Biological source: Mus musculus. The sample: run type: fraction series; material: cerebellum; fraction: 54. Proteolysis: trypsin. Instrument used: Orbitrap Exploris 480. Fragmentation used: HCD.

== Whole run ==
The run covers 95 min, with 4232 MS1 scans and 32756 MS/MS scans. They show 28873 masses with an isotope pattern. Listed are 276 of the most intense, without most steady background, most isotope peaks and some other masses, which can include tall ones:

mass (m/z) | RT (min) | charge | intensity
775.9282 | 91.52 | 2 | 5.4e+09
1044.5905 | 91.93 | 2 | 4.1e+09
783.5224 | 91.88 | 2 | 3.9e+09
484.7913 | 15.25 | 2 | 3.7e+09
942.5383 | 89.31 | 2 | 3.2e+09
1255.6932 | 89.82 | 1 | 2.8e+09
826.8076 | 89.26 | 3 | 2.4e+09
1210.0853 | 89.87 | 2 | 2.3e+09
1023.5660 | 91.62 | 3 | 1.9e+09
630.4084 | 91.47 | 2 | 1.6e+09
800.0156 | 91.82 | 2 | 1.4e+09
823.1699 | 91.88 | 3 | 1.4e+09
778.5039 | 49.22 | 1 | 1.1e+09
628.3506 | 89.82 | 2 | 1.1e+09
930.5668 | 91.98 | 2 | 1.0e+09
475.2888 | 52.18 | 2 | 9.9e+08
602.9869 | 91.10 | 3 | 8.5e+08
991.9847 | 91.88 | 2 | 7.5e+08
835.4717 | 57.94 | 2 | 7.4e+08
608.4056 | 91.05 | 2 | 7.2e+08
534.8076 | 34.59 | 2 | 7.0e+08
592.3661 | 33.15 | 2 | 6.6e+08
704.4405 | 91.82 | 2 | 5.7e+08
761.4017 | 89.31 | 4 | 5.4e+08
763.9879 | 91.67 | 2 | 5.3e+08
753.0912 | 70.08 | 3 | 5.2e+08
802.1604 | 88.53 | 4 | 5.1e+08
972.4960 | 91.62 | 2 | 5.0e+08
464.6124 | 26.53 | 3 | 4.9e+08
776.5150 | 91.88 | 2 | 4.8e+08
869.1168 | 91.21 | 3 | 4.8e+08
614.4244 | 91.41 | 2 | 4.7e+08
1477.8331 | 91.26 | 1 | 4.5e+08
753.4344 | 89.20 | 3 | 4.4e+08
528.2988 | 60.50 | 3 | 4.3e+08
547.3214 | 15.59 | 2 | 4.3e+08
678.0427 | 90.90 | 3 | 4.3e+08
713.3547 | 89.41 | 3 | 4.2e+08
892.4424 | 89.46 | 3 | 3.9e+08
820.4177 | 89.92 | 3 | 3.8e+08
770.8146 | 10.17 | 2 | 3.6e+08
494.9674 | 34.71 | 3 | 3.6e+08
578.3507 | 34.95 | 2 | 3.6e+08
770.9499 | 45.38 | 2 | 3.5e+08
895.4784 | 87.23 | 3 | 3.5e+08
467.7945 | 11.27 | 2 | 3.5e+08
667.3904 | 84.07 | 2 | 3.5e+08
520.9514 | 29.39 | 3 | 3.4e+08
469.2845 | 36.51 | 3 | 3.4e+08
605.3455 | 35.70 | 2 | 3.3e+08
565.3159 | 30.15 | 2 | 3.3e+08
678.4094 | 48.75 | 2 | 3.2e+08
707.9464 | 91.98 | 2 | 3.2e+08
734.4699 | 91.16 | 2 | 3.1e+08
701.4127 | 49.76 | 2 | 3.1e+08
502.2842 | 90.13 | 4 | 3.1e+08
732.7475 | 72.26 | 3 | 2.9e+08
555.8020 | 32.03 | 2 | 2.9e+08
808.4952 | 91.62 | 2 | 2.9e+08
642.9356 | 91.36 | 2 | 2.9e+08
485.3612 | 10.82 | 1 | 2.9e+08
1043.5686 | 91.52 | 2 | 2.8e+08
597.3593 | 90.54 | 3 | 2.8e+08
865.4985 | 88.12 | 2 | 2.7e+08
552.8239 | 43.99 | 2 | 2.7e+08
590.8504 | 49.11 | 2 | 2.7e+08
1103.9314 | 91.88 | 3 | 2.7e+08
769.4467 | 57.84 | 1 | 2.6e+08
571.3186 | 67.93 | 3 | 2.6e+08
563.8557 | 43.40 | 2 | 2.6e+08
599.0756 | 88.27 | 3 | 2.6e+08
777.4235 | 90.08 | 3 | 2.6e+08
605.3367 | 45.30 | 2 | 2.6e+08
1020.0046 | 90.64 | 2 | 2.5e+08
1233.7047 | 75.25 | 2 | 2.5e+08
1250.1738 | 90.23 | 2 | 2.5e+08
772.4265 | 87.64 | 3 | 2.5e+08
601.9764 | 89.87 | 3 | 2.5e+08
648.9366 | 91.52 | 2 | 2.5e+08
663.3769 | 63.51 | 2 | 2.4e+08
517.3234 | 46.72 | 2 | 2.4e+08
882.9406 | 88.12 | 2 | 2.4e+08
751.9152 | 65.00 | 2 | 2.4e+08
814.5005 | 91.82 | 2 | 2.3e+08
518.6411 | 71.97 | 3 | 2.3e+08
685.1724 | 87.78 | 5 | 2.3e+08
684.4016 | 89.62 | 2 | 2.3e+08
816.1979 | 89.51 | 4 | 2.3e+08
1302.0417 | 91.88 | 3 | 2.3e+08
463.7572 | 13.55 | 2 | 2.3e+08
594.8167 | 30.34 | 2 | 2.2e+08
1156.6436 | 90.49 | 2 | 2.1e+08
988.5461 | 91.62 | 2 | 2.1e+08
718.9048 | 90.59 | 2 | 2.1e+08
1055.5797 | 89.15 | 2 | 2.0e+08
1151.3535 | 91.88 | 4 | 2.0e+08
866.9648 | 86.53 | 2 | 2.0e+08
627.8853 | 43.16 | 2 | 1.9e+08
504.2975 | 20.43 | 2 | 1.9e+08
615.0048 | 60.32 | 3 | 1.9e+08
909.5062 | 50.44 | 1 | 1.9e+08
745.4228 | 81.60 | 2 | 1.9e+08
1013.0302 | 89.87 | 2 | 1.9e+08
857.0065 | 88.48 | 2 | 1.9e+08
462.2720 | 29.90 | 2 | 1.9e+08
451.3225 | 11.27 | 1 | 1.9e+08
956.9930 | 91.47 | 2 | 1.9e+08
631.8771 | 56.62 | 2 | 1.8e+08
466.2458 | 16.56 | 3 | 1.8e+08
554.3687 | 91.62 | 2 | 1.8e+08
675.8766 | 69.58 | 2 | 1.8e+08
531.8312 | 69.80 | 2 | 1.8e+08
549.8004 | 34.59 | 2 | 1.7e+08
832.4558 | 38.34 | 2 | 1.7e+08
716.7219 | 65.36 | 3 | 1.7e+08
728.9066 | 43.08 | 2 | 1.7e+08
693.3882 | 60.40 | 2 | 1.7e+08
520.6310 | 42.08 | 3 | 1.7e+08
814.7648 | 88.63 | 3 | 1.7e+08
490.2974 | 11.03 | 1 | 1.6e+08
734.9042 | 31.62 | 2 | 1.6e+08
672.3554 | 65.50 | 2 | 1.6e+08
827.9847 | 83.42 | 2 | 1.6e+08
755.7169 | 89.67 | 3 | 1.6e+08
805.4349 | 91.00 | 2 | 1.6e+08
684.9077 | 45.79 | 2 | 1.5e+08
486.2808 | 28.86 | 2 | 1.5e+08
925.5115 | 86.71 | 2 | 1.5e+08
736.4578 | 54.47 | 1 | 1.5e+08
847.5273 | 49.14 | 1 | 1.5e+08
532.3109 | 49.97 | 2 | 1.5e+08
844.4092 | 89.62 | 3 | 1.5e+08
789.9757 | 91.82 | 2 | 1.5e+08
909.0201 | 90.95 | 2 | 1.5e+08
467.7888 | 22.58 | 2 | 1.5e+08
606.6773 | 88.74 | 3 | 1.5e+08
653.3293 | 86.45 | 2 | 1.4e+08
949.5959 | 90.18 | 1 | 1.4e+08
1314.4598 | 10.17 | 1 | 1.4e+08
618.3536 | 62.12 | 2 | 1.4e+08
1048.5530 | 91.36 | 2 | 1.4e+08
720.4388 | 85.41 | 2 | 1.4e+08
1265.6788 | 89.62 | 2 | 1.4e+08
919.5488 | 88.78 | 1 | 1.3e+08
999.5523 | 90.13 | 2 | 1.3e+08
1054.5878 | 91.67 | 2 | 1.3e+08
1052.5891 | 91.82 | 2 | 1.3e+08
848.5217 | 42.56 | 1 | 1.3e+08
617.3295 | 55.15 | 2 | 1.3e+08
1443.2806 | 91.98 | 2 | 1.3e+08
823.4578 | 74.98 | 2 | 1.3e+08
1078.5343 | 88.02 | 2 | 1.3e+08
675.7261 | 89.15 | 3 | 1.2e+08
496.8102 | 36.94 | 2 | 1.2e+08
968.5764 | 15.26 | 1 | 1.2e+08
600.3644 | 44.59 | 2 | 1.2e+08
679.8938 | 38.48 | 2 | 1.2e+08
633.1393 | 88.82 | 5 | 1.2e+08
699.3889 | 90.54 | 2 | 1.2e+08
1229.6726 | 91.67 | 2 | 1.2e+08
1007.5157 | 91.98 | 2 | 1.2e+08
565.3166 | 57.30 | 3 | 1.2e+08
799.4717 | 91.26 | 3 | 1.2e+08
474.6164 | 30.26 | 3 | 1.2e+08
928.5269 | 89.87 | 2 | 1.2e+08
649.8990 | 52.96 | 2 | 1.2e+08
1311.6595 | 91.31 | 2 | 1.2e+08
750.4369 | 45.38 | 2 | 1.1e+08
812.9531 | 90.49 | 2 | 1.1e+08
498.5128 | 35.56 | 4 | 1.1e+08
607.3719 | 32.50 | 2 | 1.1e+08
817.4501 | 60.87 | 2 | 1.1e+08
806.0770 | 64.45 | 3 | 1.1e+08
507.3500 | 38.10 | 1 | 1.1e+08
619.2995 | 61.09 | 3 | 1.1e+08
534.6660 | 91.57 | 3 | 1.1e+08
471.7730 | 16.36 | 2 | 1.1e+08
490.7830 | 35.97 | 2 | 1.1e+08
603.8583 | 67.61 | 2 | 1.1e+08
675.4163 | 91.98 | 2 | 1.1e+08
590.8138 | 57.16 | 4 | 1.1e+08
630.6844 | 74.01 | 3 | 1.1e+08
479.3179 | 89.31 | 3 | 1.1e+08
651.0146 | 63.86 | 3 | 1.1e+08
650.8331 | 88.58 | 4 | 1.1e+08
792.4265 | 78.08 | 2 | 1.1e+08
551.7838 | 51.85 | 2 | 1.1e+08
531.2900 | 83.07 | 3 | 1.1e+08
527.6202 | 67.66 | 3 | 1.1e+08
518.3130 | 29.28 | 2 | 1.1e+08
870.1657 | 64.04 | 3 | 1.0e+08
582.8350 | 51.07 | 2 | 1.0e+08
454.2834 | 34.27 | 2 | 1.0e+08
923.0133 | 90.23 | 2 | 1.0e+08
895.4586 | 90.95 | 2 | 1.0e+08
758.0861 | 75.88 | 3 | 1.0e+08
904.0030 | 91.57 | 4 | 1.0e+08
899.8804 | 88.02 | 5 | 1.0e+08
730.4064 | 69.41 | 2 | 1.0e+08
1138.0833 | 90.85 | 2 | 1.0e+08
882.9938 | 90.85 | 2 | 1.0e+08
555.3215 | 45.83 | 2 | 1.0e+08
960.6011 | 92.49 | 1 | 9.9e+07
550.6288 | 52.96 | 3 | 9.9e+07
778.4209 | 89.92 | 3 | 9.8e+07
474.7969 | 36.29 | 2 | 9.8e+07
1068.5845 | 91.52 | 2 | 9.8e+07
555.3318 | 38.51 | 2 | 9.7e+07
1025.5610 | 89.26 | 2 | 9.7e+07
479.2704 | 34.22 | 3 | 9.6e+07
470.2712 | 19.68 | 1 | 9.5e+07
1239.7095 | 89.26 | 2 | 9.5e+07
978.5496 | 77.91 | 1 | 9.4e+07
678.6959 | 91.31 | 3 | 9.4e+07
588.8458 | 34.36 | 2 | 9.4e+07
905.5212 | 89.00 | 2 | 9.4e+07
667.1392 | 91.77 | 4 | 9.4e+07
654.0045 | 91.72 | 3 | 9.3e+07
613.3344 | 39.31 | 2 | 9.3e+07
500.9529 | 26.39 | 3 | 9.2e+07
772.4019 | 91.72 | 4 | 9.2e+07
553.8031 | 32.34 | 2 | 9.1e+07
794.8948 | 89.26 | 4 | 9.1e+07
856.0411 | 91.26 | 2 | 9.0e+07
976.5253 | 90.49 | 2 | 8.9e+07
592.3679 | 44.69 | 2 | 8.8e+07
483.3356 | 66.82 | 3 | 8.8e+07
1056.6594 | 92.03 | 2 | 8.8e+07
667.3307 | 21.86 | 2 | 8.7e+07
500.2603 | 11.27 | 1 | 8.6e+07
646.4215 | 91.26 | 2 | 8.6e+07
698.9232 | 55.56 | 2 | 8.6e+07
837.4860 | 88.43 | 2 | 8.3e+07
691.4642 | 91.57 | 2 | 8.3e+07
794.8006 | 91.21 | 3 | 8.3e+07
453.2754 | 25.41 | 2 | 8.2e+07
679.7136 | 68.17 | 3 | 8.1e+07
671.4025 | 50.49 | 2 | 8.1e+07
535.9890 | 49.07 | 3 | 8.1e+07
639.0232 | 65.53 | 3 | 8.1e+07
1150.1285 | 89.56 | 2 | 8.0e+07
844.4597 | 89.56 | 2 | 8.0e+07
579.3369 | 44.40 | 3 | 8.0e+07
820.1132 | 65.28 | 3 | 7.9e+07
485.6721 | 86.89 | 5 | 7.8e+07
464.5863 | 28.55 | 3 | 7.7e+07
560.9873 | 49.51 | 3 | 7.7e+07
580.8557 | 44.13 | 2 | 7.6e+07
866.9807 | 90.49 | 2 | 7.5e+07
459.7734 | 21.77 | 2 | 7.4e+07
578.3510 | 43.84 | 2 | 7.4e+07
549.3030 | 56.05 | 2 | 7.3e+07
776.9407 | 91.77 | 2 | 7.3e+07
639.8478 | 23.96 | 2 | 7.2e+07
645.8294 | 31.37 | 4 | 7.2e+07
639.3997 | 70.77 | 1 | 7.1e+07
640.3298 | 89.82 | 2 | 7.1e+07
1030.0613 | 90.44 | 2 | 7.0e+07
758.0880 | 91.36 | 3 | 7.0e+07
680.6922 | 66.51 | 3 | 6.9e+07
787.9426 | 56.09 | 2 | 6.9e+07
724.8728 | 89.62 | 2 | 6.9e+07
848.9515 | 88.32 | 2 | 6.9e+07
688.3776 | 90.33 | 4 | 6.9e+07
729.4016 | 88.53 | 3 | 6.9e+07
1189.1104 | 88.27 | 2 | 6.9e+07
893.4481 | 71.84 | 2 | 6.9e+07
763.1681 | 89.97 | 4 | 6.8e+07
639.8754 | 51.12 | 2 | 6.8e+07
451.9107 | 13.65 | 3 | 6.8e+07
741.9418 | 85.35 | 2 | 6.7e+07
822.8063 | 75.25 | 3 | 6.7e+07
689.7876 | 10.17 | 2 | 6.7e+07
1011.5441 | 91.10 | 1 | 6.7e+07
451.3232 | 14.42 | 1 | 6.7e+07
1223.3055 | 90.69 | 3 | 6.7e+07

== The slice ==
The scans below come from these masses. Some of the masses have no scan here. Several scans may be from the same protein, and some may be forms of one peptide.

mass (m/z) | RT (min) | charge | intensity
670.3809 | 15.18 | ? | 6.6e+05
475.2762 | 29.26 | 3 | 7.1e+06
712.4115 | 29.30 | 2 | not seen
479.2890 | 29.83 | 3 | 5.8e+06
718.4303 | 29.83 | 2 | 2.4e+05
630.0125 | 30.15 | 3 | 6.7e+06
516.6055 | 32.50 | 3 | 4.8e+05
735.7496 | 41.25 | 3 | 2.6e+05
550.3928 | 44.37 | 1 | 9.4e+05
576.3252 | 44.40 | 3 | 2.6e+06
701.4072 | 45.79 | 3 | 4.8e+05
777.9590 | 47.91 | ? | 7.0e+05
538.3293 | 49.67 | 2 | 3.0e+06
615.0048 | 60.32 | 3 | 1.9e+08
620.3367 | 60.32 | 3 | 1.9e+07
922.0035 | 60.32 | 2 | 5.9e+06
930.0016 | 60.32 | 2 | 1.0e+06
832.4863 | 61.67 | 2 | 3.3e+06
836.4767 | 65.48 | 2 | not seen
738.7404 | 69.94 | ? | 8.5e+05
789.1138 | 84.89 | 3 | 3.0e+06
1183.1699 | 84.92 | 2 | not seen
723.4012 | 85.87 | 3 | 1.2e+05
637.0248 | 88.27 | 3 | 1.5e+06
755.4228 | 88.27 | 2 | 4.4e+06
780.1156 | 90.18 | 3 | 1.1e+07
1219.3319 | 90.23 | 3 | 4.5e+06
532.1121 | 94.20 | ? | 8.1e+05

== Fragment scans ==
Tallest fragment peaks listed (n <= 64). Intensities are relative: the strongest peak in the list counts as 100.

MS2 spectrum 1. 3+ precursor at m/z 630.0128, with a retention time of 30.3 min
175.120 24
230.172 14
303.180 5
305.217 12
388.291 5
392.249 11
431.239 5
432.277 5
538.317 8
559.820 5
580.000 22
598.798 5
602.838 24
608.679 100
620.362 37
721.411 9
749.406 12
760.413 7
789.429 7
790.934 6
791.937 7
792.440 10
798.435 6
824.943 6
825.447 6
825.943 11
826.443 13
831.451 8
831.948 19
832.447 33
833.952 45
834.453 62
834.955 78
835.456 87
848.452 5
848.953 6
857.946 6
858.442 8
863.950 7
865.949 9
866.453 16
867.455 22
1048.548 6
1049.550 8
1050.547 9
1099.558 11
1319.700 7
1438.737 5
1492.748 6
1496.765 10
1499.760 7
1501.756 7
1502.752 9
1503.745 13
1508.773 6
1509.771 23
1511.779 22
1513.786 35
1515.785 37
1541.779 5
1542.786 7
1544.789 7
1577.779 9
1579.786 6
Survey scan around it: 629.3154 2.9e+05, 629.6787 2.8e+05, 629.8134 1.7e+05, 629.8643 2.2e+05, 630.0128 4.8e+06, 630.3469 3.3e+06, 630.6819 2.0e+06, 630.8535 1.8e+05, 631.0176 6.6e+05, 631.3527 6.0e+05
Interpreted peaks: {"y1": 175.120, "y2": 303.180, "intact tag": 305.217, "b1": 392.249, "y3": 431.239, "y4²⁺": 432.277, "parent-CH4SO³⁺": 608.679, "b3": 620.362, "a4": 721.411, "b4": 749.406, "b5-CH4SO": 832.447, "b9-H2O²⁺": 848.452, "b9-NH3²⁺": 848.953, "y8-CH4SO": 1319.700}
ID: (tmtpro)-SLDEM(ox)EK(tmtpro)QQR - 0.90

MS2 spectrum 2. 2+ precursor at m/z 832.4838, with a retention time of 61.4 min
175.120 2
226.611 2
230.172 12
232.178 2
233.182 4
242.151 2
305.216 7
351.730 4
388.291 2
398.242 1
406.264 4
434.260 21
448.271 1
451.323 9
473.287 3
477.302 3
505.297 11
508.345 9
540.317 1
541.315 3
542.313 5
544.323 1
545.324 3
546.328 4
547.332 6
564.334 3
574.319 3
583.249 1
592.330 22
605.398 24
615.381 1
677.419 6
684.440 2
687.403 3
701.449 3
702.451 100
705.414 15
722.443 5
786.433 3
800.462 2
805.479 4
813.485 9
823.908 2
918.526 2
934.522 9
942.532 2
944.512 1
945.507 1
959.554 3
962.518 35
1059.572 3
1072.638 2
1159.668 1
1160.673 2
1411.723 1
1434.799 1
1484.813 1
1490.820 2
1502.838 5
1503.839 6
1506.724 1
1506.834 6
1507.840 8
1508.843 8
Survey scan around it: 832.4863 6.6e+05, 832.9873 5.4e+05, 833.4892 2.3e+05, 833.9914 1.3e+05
Interpreted peaks: {"internal LQ": 242.151, "intact tag": 305.216, "a1": 406.264, "b1": 434.260, "y1": 451.323, "a2": 477.302, "b2": 505.297, "y2": 508.345, "a3": 564.334, "b3-H2O": 574.319, "b3": 592.330, "y3": 605.398, "a4": 677.419, "y4-H2O": 684.440, "b4-H2O": 687.403, "y4": 702.451, "b4": 705.414, "y5-H2O": 813.485, "a6": 934.522, "y6-NH3": 942.532, "b6-H2O": 944.512, "b6-H2O iso1": 945.507, "y6": 959.554, "b6": 962.518, "b7": 1059.572, "y7": 1072.638, "y8": 1159.668, "y8 iso1": 1160.673}
ID: (tmtpro)-EASLQEPPGK(tmtpro) - 0.99

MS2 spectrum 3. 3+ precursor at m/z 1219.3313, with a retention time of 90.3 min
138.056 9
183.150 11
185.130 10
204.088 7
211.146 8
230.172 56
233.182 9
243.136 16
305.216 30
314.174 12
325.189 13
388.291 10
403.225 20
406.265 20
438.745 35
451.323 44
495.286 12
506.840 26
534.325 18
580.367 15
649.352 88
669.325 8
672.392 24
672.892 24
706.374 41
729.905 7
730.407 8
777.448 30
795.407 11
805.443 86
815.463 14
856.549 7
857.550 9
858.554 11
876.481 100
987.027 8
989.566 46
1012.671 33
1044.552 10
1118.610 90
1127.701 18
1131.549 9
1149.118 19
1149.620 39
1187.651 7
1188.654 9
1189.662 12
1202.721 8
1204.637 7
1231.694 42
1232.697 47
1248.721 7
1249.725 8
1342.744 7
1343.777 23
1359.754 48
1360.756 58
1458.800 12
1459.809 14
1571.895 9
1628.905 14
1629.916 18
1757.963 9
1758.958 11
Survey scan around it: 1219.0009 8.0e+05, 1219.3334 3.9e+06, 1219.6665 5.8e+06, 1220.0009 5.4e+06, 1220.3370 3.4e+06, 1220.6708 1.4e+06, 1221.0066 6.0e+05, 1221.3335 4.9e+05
Interpreted peaks: {"internal PL-CO": 183.150, "internal AL": 185.130, "internal PL": 211.146, "internal LE": 243.136, "intact tag": 305.216, "internal ALE": 314.174, "internal PLN": 325.189, "b1": 406.265, "y1": 451.323, "y3²⁺": 506.840, "b2": 534.325, "y2": 580.367, "b3": 649.352, "internal PLNSQE": 669.325, "y6²⁺": 672.392, "y6²⁺ iso1": 672.892, "b4": 706.374, "y7²⁺": 729.905, "y7²⁺ iso1": 730.407, "y8-H2O²⁺": 777.448, "b5": 805.443, "b6": 876.481, "y12²⁺": 987.027, "b7": 989.566, "y3": 1012.671, "b8": 1118.610, "y4": 1127.701, "y15²⁺": 1149.118, "y15²⁺ iso1": 1149.620, "y16-NH3²⁺": 1204.637, "b9": 1231.694, "b9 iso1": 1232.697, "y6": 1343.777, "b10": 1359.754, "b10 iso1": 1360.756, "y7": 1458.800, "y7 iso1": 1459.809, "y8": 1571.895, "y9": 1628.905, "y9 iso1": 1629.916, "y10": 1757.963, "y10 iso1": 1758.958}
ID: (tmtpro)-TQDGVALEIQPLNSQEGLDSEDK(tmtpro)EK(tmtpro) - 0.99

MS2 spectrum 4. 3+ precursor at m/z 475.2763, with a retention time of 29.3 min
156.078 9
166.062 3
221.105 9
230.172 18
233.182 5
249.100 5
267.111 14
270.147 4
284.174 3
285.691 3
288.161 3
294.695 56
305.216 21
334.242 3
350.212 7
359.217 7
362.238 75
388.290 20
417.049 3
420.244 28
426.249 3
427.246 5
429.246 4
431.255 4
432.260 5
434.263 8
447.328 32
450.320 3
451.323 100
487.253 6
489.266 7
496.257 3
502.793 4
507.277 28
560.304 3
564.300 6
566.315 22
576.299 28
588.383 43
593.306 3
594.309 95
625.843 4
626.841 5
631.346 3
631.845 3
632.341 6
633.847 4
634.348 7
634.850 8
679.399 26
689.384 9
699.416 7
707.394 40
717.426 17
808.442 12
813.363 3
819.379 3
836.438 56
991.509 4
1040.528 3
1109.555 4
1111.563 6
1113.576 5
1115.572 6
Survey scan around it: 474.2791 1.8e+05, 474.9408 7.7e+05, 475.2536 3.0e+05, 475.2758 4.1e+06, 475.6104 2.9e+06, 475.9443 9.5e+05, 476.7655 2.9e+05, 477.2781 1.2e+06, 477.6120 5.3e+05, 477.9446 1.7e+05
Interpreted peaks: {"internal EH-H2O": 249.100, "internal EH": 267.111, "y2²⁺": 294.695, "intact tag": 305.216, "y3-H2O²⁺": 350.212, "y3²⁺": 359.217, "b1": 420.244, "y1": 451.323, "b6²⁺": 487.253, "b2-H2O": 489.266, "y6²⁺": 502.793, "b2": 507.277, "a3": 566.315, "b3-H2O": 576.299, "y2": 588.383, "b3": 594.309, "a4": 679.399, "b4-H2O": 689.384, "y3-H2O": 699.416, "b4": 707.394, "y3": 717.426, "a5": 808.442, "b5": 836.438}
ID: (tmtpro)-DSSLEHK(tmtpro) - 0.99

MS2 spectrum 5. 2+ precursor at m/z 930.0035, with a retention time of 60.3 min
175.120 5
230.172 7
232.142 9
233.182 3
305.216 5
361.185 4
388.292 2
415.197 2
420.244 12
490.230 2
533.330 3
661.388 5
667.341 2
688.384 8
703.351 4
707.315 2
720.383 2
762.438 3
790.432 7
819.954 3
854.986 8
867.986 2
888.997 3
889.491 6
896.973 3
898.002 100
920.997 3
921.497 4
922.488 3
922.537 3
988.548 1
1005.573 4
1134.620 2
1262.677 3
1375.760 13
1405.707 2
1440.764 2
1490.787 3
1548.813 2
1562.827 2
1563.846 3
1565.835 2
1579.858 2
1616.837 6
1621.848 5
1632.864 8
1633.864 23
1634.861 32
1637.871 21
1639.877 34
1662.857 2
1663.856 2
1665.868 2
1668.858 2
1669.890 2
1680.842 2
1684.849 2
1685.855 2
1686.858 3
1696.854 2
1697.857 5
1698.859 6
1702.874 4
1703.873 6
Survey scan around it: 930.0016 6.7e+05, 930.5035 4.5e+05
Interpreted peaks: {"y1": 175.120, "y2": 232.142, "intact tag": 305.216, "y3": 361.185, "b1": 420.244, "y4": 490.230, "b2": 533.330, "b3": 661.388, "y9-CH4SO²⁺": 688.384, "y9²⁺": 720.383, "a4": 762.438, "b4": 790.432, "parent-CH4SO²⁺": 898.002, "parent-H2O²⁺": 920.997, "parent-H2O²⁺ iso1": 921.497, "y5": 922.537, "y6-CH4SO": 1005.573, "y7-CH4SO": 1134.620, "y8-CH4SO": 1262.677, "y9-CH4SO": 1375.760}
ID: (tmtpro)-DLQEM(ox)K(tmtpro)EEGR - 0.90

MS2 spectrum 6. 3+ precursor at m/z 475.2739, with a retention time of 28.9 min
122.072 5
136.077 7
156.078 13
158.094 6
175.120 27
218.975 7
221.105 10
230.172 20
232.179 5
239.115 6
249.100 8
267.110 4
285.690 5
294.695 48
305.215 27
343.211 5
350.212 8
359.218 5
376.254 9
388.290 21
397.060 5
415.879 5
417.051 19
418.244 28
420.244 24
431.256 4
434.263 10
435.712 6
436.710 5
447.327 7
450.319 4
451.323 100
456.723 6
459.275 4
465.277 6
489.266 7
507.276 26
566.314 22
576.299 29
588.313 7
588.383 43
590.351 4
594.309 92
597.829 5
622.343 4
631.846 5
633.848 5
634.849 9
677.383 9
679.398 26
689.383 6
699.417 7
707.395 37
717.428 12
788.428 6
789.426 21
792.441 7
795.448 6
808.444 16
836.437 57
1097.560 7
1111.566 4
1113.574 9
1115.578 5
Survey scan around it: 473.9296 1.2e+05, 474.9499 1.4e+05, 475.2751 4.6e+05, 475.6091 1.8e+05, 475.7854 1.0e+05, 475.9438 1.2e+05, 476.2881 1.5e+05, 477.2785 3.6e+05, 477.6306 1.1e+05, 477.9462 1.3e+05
Same precursor as scan 4 and at about the same time. Recurring here: that scan's b3, b4, b5, y1, y2, y2²⁺, y3 and y3²⁺.
Interpreted peaks: {"internal EH-CO": 239.115, "internal EH-H2O": 249.100, "internal EH": 267.110, "y2²⁺": 294.695, "intact tag": 305.215, "y3-H2O²⁺": 350.212, "y3²⁺": 359.218, "b1": 420.244, "y1": 451.323, "y5²⁺": 459.275, "b2-H2O": 489.266, "b2": 507.276, "a3": 566.314, "b3-H2O": 576.299, "y2": 588.383, "b3": 594.309, "a4": 679.398, "b4-H2O": 689.383, "y3-H2O": 699.417, "b4": 707.395, "y3": 717.428, "a5": 808.444, "b5": 836.437}
ID: (tmtpro)-DSSLEHK(tmtpro) - 0.90

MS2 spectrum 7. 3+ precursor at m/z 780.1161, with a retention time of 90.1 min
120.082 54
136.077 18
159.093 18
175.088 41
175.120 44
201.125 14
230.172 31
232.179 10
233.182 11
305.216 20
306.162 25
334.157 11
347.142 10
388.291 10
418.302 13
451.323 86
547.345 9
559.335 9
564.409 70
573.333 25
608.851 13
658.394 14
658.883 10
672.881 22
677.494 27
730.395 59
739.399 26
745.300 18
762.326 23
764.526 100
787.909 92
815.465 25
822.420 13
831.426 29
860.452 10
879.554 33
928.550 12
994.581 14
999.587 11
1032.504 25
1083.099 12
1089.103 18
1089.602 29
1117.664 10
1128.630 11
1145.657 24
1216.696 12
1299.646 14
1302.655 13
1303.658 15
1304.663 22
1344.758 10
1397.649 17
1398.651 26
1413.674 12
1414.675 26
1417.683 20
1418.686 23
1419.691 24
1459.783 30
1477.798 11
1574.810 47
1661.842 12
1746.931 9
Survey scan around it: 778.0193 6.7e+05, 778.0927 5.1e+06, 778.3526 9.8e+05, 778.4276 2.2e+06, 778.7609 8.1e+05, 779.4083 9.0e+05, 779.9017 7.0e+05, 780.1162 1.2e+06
Interpreted peaks: {"internal SI": 201.125, "intact tag": 305.216, "b1": 418.302, "y1": 451.323, "b2": 547.345, "y2": 564.409, "b7²⁺": 573.333, "b8²⁺": 608.851, "b9²⁺": 672.881, "y3": 677.494, "b10²⁺": 730.395, "y4": 764.526, "b11²⁺": 787.909, "b4-NH3": 815.465, "b12-H2O²⁺": 822.420, "b12²⁺": 831.426, "y5": 879.554, "b5-NH3": 928.550, "y6": 994.581, "b6-NH3": 999.587, "a7": 1117.664, "b7-NH3": 1128.630, "b7": 1145.657, "b8": 1216.696, "b9": 1344.758, "b10": 1459.783, "b11": 1574.810, "b12": 1661.842}
ID: (tmtpro)-IERELAEAQDDSILK(tmtpro) - 0.99

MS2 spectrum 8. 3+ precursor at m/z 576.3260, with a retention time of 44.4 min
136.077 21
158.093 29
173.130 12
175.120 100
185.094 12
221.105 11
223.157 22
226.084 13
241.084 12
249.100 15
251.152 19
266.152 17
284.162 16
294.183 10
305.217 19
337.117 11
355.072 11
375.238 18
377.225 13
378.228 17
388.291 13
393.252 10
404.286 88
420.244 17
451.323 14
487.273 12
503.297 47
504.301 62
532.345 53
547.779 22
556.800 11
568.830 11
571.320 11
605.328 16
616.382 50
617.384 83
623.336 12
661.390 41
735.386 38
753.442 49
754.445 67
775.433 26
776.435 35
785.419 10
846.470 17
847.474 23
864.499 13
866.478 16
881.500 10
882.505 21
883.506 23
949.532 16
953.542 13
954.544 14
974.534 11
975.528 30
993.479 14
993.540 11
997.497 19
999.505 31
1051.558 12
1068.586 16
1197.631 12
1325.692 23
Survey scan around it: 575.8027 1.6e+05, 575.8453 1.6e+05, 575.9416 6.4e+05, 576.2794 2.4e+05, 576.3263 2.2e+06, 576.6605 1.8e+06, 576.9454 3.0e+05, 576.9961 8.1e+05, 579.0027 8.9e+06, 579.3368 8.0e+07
Interpreted peaks: {"y1-NH3": 158.093, "y1": 175.120, "intact tag": 305.217, "y3": 375.238, "y6²⁺": 377.225, "b1": 404.286, "y4": 503.297, "b2": 532.345, "y5": 616.382, "b3": 661.390, "y6": 753.442, "b4": 775.433, "b5": 846.470, "y7": 881.500, "b6": 974.534}
ID: (tmtpro)-VQENAQHIQSLR - 0.99

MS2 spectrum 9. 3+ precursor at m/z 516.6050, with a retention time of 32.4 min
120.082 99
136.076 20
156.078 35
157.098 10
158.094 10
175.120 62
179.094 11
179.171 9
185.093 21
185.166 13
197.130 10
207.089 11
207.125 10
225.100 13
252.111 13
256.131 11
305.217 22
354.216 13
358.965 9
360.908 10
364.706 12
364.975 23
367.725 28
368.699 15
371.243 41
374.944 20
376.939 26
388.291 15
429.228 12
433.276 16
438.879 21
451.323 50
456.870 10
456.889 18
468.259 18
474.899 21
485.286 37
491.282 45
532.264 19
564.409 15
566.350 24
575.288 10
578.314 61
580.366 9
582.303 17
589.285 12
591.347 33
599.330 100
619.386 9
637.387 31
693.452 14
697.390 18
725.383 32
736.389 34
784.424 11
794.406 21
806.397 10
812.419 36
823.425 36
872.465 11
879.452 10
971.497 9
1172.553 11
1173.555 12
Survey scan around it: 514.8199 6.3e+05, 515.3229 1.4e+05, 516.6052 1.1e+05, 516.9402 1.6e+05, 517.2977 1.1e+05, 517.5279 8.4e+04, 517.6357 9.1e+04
Interpreted peaks: {"imm. F": 120.082, "y1-NH3": 158.094, "y1": 175.120, "internal PV": 197.130, "internal SH-H2O": 207.089, "internal SH": 225.100, "internal HN": 252.111, "intact tag": 305.217, "y3-NH3": 354.216, "y6²⁺": 368.699, "y3": 371.243, "y4-NH3": 468.259, "y4": 485.286, "b2": 491.282, "b7²⁺": 532.264, "b3": 578.314, "y5-NH3": 582.303, "b8²⁺": 589.285, "y5": 599.330, "a4": 697.390, "b4": 725.383, "y6": 736.389, "a5": 784.424, "b5-H2O": 794.406, "y7-NH3": 806.397, "b5": 812.419, "y7": 823.425, "y10": 1172.553, "y10 iso1": 1173.555}
ID: (tmtpro)-ADSFSHNNPVR - 0.99

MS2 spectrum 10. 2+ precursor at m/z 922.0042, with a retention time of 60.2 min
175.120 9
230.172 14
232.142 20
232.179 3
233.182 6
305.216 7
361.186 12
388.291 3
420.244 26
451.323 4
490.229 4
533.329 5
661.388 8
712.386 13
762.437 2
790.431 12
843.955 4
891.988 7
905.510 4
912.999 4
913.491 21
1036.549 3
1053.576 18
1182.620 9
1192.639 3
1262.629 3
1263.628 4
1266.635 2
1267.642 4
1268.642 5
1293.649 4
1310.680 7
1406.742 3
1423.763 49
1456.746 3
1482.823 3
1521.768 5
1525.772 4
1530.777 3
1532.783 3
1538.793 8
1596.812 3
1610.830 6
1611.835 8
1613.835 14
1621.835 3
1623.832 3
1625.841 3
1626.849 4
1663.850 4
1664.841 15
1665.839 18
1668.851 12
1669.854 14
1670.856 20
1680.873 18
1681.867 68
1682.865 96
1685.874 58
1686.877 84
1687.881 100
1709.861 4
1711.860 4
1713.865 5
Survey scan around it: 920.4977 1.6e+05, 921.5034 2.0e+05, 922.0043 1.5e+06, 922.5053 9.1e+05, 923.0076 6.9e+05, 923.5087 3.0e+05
Compared with scan 5, the neutral mass is about 16.00 Da lighter. Recurring here: that scan's b1, b2, b3, b4, y1, y2, y3 and y4. Moved by the same mass, divided by the ion's charge: scan 5's y9²⁺ to 712.386.
Interpreted peaks: {"y1": 175.120, "y2": 232.142, "intact tag": 305.216, "y3": 361.186, "b1": 420.244, "y4": 490.229, "b2": 533.329, "b3": 661.388, "y9²⁺": 712.386, "a4": 762.437, "b4": 790.431, "y5-NH3": 905.510, "parent-H2O²⁺": 912.999, "parent-NH3²⁺": 913.491, "y6-NH3": 1036.549, "y6": 1053.576, "y7": 1182.620, "y8-NH3": 1293.649, "y8": 1310.680, "y9-NH3": 1406.742, "y9": 1423.763, "b7": 1482.823}
ID: (tmtpro)-DLQEMK(tmtpro)EEGR - 0.99

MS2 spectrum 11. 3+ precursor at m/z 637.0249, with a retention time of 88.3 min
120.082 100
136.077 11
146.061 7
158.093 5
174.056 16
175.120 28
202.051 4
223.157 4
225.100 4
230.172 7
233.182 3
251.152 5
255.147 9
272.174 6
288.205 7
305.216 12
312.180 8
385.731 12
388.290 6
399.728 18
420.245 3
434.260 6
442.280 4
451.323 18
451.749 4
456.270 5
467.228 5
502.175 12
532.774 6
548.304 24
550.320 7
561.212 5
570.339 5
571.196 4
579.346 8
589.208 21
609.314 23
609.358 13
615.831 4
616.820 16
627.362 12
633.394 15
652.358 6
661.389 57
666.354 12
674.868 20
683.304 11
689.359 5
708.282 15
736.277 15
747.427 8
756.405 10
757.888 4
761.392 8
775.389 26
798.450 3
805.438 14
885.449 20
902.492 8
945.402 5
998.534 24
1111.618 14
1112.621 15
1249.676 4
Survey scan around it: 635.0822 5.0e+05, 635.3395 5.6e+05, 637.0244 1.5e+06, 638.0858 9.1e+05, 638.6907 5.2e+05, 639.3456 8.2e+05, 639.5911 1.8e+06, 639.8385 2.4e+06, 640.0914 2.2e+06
Interpreted peaks: {"y1-NH3": 158.093, "y1": 175.120, "y2-NH3": 255.147, "y2": 272.174, "intact tag": 305.216, "b4²⁺": 399.728, "b1": 434.260, "y4": 442.280, "b5²⁺": 456.270, "b2": 548.304, "y5": 570.339, "y6": 627.362, "a3": 633.394, "b3": 661.389, "y7": 756.405, "b4": 798.450, "y8": 885.449, "y9": 998.534, "y10": 1111.618, "y10 iso1": 1112.621}
ID: (tmtpro)-ENLHLLEEGQGLPR - 0.99

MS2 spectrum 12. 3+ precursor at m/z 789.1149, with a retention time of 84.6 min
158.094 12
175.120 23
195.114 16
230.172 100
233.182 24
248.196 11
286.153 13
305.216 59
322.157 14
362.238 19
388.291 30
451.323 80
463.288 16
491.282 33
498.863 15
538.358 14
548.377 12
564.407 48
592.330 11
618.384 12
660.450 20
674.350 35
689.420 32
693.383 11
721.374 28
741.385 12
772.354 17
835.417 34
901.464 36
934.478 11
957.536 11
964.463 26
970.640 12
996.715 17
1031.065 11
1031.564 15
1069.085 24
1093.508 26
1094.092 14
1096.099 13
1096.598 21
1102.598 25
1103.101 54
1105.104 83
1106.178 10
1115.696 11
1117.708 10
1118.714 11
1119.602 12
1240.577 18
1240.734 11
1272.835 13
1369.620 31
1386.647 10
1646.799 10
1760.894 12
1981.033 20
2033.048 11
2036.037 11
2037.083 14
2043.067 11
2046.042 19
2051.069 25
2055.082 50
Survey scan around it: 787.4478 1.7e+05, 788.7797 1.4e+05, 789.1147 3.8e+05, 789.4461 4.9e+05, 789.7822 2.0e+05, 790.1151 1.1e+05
Interpreted peaks: {"intact tag": 305.216, "b1": 362.238, "y1": 451.323, "a2": 463.288, "b2": 491.282, "y3²⁺": 498.863, "y2": 564.407, "b3": 592.330, "a4": 693.383, "b4": 721.374, "b5": 835.417, "b10²⁺": 901.464, "b6": 964.463, "y3": 996.715, "b7": 1093.508, "b8": 1240.577, "y5": 1272.835, "b9": 1369.620}
ID: (tmtpro)-GETENEEFEK(tmtpro)LK(tmtpro) - 0.99

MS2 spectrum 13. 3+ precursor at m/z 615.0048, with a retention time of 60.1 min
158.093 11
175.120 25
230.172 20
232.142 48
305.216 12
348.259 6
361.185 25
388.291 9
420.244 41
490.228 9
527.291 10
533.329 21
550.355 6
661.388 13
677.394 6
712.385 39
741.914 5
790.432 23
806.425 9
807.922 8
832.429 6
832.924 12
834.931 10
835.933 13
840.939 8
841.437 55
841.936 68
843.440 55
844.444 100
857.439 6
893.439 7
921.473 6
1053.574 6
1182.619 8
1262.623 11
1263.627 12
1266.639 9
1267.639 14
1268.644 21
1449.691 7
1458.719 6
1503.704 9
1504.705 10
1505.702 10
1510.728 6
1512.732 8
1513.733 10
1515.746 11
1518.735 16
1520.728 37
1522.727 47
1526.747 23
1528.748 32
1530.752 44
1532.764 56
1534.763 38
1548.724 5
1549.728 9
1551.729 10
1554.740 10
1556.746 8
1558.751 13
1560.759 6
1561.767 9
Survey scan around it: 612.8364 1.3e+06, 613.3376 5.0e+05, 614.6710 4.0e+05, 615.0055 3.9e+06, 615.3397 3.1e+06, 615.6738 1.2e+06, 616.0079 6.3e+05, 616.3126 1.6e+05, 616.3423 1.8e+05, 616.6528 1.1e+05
Same neutral mass as scan 10, at another charge and at about the same time. The peaks in common include that scan's b4, y1, y2, y3, y4, y6, y7 and y9²⁺.
Interpreted peaks: {"y1-NH3": 158.093, "y1": 175.120, "y2": 232.142, "intact tag": 305.216, "y3": 361.185, "b1": 420.244, "y4": 490.228, "y6²⁺": 527.291, "b2": 533.329, "b3": 661.388, "b6²⁺": 677.394, "y9²⁺": 712.385, "b7²⁺": 741.914, "b4": 790.432, "b5": 921.473, "y6": 1053.574, "y7": 1182.619}
ID: (tmtpro)-DLQEMK(tmtpro)EEGR - 0.99

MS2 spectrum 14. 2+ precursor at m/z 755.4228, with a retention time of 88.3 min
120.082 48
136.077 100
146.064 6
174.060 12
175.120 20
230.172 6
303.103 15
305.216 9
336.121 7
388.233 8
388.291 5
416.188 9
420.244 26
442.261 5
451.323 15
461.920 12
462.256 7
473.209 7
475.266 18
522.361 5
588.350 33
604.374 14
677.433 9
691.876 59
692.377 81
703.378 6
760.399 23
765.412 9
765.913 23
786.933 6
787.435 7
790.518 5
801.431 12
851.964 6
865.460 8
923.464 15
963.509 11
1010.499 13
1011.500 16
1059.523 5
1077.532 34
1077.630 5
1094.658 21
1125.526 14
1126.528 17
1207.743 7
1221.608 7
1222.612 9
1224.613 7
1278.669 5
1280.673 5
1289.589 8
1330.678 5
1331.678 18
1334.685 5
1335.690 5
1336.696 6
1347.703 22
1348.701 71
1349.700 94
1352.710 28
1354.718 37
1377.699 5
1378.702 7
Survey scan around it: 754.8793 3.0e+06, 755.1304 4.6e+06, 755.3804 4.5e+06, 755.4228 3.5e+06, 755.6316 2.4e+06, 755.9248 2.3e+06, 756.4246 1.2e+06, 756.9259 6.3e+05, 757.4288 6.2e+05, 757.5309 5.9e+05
Interpreted peaks: {"a1": 146.064, "b1": 174.060, "b2": 303.103, "intact tag": 305.216, "b3": 416.188, "y1": 451.323, "b4": 473.209, "y8²⁺": 604.374, "y3-NH3": 677.433, "y4-NH3": 790.518, "b9": 1059.523, "y7-NH3": 1077.630, "y7": 1094.658, "y8": 1207.743}
ID: (ac)-MEIGTEISRK(tmtpro) - 0.90

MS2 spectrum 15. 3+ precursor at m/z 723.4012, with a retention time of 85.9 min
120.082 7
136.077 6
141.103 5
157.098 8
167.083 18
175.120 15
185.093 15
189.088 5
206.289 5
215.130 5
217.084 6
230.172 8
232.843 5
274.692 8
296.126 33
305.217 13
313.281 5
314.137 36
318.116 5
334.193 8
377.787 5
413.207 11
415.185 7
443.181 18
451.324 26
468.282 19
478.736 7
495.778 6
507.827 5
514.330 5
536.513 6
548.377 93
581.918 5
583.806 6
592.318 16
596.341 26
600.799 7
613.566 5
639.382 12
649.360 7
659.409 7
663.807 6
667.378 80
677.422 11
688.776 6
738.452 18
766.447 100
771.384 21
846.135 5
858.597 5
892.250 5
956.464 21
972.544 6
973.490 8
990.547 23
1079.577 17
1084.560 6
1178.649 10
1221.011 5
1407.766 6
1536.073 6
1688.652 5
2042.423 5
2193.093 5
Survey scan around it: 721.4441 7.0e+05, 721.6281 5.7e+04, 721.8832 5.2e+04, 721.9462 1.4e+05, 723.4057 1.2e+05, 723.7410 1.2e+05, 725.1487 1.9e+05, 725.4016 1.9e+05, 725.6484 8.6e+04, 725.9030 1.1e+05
Interpreted peaks: {"imm. Y": 136.077, "internal PS-CO": 157.098, "internal PS-H2O": 167.083, "internal PS": 185.093, "internal SE-CO": 189.088, "internal SE": 217.084, "y2²⁺": 274.692, "internal PSE-H2O": 296.126, "intact tag": 305.217, "internal PSE": 314.137, "internal VPSE": 413.207, "internal PSEE": 443.181, "y1": 451.324, "b1": 468.282, "y6²⁺": 495.778, "y2": 548.377, "b2": 596.341, "a3": 639.382, "y3-H2O": 659.409, "b3": 667.378, "y3": 677.422, "a4": 738.452, "b4": 766.447, "y6-H2O": 972.544, "y6": 990.547, "b7": 1079.577, "b8": 1178.649}
ID: (tmtpro)-YQAVPSEVPSEEPK(tmtpro) - 0.99

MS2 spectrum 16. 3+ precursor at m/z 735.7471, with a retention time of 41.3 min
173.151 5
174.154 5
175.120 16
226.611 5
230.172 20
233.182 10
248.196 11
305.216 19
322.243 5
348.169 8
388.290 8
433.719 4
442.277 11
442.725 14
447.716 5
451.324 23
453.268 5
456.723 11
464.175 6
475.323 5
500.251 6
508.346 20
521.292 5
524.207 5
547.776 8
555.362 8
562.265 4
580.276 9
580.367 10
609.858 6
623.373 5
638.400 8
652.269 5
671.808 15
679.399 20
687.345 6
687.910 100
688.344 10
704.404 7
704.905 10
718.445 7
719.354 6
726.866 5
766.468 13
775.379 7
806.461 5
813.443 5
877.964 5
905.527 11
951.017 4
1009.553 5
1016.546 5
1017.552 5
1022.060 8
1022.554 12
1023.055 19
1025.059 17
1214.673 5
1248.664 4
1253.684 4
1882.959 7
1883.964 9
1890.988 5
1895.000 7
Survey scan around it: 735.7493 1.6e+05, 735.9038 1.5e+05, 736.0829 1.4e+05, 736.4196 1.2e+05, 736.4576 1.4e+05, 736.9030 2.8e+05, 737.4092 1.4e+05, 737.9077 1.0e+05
Interpreted peaks: {"intact tag": 305.216, "y1": 451.324, "b2": 521.292, "y2": 580.367, "y4": 766.468, "b9²⁺": 813.443, "b10²⁺": 877.964, "y6": 1009.553}
ID: (tmtpro)-SENK(tmtpro)ENESVEK(tmtpro) - 0.60

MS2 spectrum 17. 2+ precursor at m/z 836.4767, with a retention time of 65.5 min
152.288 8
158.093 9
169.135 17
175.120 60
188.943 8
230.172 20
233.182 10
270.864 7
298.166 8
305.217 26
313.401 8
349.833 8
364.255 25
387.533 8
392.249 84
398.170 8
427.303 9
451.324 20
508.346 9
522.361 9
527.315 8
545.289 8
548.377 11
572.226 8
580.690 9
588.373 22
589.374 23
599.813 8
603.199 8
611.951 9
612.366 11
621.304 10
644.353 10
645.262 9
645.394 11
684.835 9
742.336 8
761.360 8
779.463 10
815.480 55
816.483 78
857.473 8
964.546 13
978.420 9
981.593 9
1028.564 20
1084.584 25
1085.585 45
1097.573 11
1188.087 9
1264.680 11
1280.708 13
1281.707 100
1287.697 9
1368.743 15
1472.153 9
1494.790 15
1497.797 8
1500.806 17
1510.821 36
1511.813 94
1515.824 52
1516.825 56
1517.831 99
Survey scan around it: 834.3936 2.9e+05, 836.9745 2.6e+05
Interpreted peaks: {"y1-NH3": 158.093, "y1": 175.120, "intact tag": 305.217, "a1": 364.255, "b1": 392.249, "internal GPDQ": 398.170, "b3": 588.373, "b4": 645.394, "y7": 815.480, "b6": 857.473, "y10": 1084.584, "y12": 1280.708}
ID: (tmtpro)-SPVGPDQTQAVIR - 0.90

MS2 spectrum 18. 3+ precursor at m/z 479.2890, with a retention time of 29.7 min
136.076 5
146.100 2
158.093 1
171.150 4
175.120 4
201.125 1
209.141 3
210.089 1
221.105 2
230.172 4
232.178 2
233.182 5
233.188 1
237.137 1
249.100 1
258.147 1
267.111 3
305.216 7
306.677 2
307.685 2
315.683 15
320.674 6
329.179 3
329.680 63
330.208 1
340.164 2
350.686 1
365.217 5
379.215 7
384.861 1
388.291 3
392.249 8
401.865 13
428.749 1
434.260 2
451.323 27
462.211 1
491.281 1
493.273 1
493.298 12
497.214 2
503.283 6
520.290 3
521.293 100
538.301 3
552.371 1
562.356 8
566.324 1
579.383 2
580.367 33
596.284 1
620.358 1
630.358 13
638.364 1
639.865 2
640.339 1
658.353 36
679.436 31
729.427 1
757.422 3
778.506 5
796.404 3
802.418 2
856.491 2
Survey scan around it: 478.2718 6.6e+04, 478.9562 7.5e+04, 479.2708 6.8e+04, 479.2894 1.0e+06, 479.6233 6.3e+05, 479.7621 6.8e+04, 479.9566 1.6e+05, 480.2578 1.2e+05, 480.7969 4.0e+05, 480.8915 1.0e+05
Interpreted peaks: {"internal HV-CO": 209.141, "internal HV": 237.137, "internal EH-H2O": 249.100, "internal EH": 267.111, "intact tag": 305.216, "b3-H2O²⁺": 320.674, "b3²⁺": 329.680, "b4²⁺": 379.215, "b1": 392.249, "b5²⁺": 428.749, "y1": 451.323, "b6²⁺": 493.273, "a2": 493.298, "b2-H2O": 503.283, "b2": 521.293, "y2-H2O": 562.356, "y2": 580.367, "a3": 630.358, "b3-H2O": 640.339, "b3": 658.353, "y3": 679.436, "a4": 729.427, "b4": 757.422, "y4": 778.506, "b5": 856.491}
ID: (tmtpro)-SEHVVEK(tmtpro) - 0.99

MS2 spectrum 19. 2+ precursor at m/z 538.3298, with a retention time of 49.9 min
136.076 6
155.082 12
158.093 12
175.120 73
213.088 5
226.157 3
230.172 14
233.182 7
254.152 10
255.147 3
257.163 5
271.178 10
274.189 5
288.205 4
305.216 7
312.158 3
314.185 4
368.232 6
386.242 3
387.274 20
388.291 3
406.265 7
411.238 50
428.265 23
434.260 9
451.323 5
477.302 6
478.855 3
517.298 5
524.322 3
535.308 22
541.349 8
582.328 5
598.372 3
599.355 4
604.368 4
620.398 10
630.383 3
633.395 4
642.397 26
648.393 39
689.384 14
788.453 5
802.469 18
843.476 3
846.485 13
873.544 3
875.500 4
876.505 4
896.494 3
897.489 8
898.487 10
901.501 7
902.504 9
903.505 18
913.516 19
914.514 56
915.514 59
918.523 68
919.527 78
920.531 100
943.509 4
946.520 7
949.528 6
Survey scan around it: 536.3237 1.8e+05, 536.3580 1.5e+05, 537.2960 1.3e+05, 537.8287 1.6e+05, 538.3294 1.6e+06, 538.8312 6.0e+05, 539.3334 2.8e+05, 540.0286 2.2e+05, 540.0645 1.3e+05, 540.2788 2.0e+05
Interpreted peaks: {"y1-NH3": 158.093, "y1": 175.120, "internal PGV": 254.152, "y2-NH3": 257.163, "y5²⁺": 271.178, "y2": 274.189, "intact tag": 305.216, "y3-NH3": 314.185, "a1": 406.265, "y4-NH3": 411.238, "y4": 428.265, "b1": 434.260, "b2-H2O": 517.298, "y5-NH3": 524.322, "b2": 535.308, "y5": 541.349, "a3": 620.398, "b3-H2O": 630.383, "y6": 642.397, "b3": 648.393, "b5": 802.469}
ID: (tmtpro)-ETLPGVR - 0.98

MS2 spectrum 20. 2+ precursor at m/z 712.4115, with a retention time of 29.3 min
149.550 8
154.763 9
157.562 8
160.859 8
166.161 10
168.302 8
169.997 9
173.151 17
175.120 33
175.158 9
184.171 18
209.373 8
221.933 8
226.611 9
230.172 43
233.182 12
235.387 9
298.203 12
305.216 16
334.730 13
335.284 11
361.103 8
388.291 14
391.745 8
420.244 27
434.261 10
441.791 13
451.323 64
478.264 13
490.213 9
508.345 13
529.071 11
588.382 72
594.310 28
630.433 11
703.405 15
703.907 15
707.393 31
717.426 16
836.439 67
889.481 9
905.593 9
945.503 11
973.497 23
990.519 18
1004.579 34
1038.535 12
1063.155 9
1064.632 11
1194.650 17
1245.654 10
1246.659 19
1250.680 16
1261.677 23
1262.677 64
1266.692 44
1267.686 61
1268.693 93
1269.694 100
Same neutral mass as scan 4, in a different charge state and at about the same time. Recurring here: that scan's b1, b3, b4, b5, y1, y2 and y3.
Interpreted peaks: {"intact tag": 305.216, "b1": 420.244, "y1": 451.323, "y2": 588.382, "b3": 594.310, "parent-H2O²⁺": 703.405, "parent-H2O²⁺ iso1": 703.907, "b4": 707.393, "y3": 717.426, "b5": 836.439, "a6": 945.503, "b6": 973.497, "y6": 1004.579}
ID: (tmtpro)-DSSLEHK(tmtpro) - 0.99

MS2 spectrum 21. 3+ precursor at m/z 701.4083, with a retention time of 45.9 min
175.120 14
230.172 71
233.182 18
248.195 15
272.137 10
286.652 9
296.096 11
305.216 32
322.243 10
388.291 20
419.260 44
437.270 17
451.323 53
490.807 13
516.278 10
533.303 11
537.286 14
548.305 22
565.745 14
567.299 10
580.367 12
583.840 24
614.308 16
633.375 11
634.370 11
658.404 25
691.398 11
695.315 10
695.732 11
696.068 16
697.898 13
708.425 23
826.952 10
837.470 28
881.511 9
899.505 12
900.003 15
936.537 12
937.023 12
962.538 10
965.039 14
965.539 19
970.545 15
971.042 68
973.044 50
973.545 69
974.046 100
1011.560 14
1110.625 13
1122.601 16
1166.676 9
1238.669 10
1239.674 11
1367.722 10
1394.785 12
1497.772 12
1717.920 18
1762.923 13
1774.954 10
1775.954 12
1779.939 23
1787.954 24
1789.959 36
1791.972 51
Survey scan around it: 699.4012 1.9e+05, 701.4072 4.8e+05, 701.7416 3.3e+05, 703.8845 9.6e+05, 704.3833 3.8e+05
Interpreted peaks: {"intact tag": 305.216, "b1": 419.260, "y1": 451.323, "b3²⁺": 490.807, "b2": 548.305, "y2": 580.367, "b5²⁺": 583.840, "b6²⁺": 633.375, "y3-NH3": 691.398, "parent-NH3³⁺": 695.732, "parent-NH3³⁺ iso1": 696.068, "b7²⁺": 697.898, "y3": 708.425, "y4": 837.470, "y5": 936.537, "y7": 1122.601, "b5": 1166.676, "b7": 1394.785}
ID: (tmtpro)-NEK(tmtpro)GEVEQEK(tmtpro) - 0.99

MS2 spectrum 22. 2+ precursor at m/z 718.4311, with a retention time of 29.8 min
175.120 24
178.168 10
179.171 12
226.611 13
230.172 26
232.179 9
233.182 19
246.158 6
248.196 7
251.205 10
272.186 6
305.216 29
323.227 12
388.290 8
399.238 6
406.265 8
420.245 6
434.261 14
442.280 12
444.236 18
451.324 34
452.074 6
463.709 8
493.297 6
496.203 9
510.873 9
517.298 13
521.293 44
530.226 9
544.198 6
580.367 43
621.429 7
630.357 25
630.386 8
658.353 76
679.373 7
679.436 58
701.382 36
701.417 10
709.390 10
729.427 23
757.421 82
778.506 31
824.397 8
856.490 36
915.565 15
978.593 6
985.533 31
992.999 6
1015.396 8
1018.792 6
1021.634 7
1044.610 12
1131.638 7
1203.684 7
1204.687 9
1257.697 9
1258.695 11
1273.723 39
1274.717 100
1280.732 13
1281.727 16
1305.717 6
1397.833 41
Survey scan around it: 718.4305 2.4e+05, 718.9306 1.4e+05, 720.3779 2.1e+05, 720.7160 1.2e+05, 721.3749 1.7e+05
Same neutral mass as scan 18, in a different charge state and at about the same time. The peaks in common include that scan's b2, b3, b4, b5, y1, y2, y3 and y4.
Interpreted peaks: {"intact tag": 305.216, "y1": 451.324, "a2": 493.297, "b2": 521.293, "y2": 580.367, "a3": 630.357, "b3": 658.353, "y3": 679.436, "a4": 729.427, "b4": 757.421, "y4": 778.506, "b5": 856.490, "y5": 915.565, "b6": 985.533, "y6": 1044.610}
ID: (tmtpro)-SEHVVEK(tmtpro) - 0.99

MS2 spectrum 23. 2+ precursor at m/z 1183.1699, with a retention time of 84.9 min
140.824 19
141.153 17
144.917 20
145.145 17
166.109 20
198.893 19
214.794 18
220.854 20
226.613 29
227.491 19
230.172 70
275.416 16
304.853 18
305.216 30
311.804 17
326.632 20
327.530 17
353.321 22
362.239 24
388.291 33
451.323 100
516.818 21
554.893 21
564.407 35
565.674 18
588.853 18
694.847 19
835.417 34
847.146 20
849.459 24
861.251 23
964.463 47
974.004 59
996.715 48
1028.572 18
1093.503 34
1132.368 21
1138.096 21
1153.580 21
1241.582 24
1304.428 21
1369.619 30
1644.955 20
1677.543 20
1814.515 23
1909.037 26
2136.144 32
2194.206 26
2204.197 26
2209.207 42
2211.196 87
Same neutral mass as scan 12, at another charge and at about the same time. The peaks in common include that scan's b1, b5, b6, b7, b9, y1, y2 and y3.
Interpreted peaks: {"intact tag": 305.216, "b1": 362.239, "y1": 451.323, "y2": 564.407, "b5": 835.417, "b6": 964.463, "y3": 996.715, "b7": 1093.503, "b9": 1369.619, "y8": 1644.955}
ID: (tmtpro)-GETENEEFEK(tmtpro)LK(tmtpro) - 0.99

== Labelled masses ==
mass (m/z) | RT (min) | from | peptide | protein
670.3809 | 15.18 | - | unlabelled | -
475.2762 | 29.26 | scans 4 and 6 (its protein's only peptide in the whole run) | (tmtpro)-DSSLEHK(tmtpro) | Adcy8 (rests on one peptide)
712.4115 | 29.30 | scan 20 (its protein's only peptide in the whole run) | (tmtpro)-DSSLEHK(tmtpro) | Adcy8 (rests on one peptide)
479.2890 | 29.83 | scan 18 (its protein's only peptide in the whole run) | (tmtpro)-SEHVVEK(tmtpro) | Surf6 (rests on one peptide)
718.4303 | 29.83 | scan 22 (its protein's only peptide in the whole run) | (tmtpro)-SEHVVEK(tmtpro) | Surf6 (rests on one peptide)
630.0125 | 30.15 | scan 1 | (tmtpro)-SLDEM(ox)EK(tmtpro)QQR | Sfpq
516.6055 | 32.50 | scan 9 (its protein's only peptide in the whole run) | (tmtpro)-ADSFSHNNPVR | Kmt5b (rests on one peptide)
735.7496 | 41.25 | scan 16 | (tmtpro)-SENK(tmtpro)ENESVEK(tmtpro) (uncertain) | Unc80, if the peptide is right
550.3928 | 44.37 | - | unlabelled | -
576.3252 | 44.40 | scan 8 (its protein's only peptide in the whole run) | (tmtpro)-VQENAQHIQSLR | Noc2l (rests on one peptide)
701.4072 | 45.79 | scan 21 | (tmtpro)-NEK(tmtpro)GEVEQEK(tmtpro) | Atp2b4
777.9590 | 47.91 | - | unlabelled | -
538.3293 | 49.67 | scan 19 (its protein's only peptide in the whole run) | (tmtpro)-ETLPGVR | Mtr (rests on one peptide)
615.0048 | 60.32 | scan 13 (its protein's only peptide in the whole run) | (tmtpro)-DLQEMK(tmtpro)EEGR | Slc2a1 (rests on one peptide)
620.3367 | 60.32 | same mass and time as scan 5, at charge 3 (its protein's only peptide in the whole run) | (tmtpro)-DLQEM(ox)K(tmtpro)EEGR | Slc2a1 (rests on one peptide)
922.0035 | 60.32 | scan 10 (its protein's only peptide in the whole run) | (tmtpro)-DLQEMK(tmtpro)EEGR | Slc2a1 (rests on one peptide)
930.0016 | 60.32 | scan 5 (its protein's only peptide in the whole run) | (tmtpro)-DLQEM(ox)K(tmtpro)EEGR | Slc2a1 (rests on one peptide)
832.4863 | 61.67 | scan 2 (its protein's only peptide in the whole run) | (tmtpro)-EASLQEPPGK(tmtpro) | Mapt (rests on one peptide)
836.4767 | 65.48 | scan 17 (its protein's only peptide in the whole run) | (tmtpro)-SPVGPDQTQAVIR | Plcxd2 (rests on one peptide)
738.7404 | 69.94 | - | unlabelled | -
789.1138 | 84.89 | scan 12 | (tmtpro)-GETENEEFEK(tmtpro)LK(tmtpro) | Cald1
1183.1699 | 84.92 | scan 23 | (tmtpro)-GETENEEFEK(tmtpro)LK(tmtpro) | Cald1
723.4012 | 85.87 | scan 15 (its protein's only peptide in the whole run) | (tmtpro)-YQAVPSEVPSEEPK(tmtpro) | Eif2a (rests on one peptide)
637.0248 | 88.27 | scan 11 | (tmtpro)-ENLHLLEEGQGLPR | Unc80
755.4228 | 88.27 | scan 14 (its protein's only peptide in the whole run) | (ac)-MEIGTEISRK(tmtpro) | Zc3h14 (rests on one peptide)
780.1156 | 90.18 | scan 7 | (tmtpro)-IERELAEAQDDSILK(tmtpro) | Atp5me
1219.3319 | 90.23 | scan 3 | (tmtpro)-TQDGVALEIQPLNSQEGLDSEDK(tmtpro)EK(tmtpro) | Atp2b4
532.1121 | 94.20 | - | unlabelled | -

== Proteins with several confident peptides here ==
- Scans 3 and 21: 2 peptides of Plasma membrane calcium-transporting ATPase 4 (Atp2b4, Q6Q477). These scans cover residues 316-340 and 734-743 of its 1205 residues.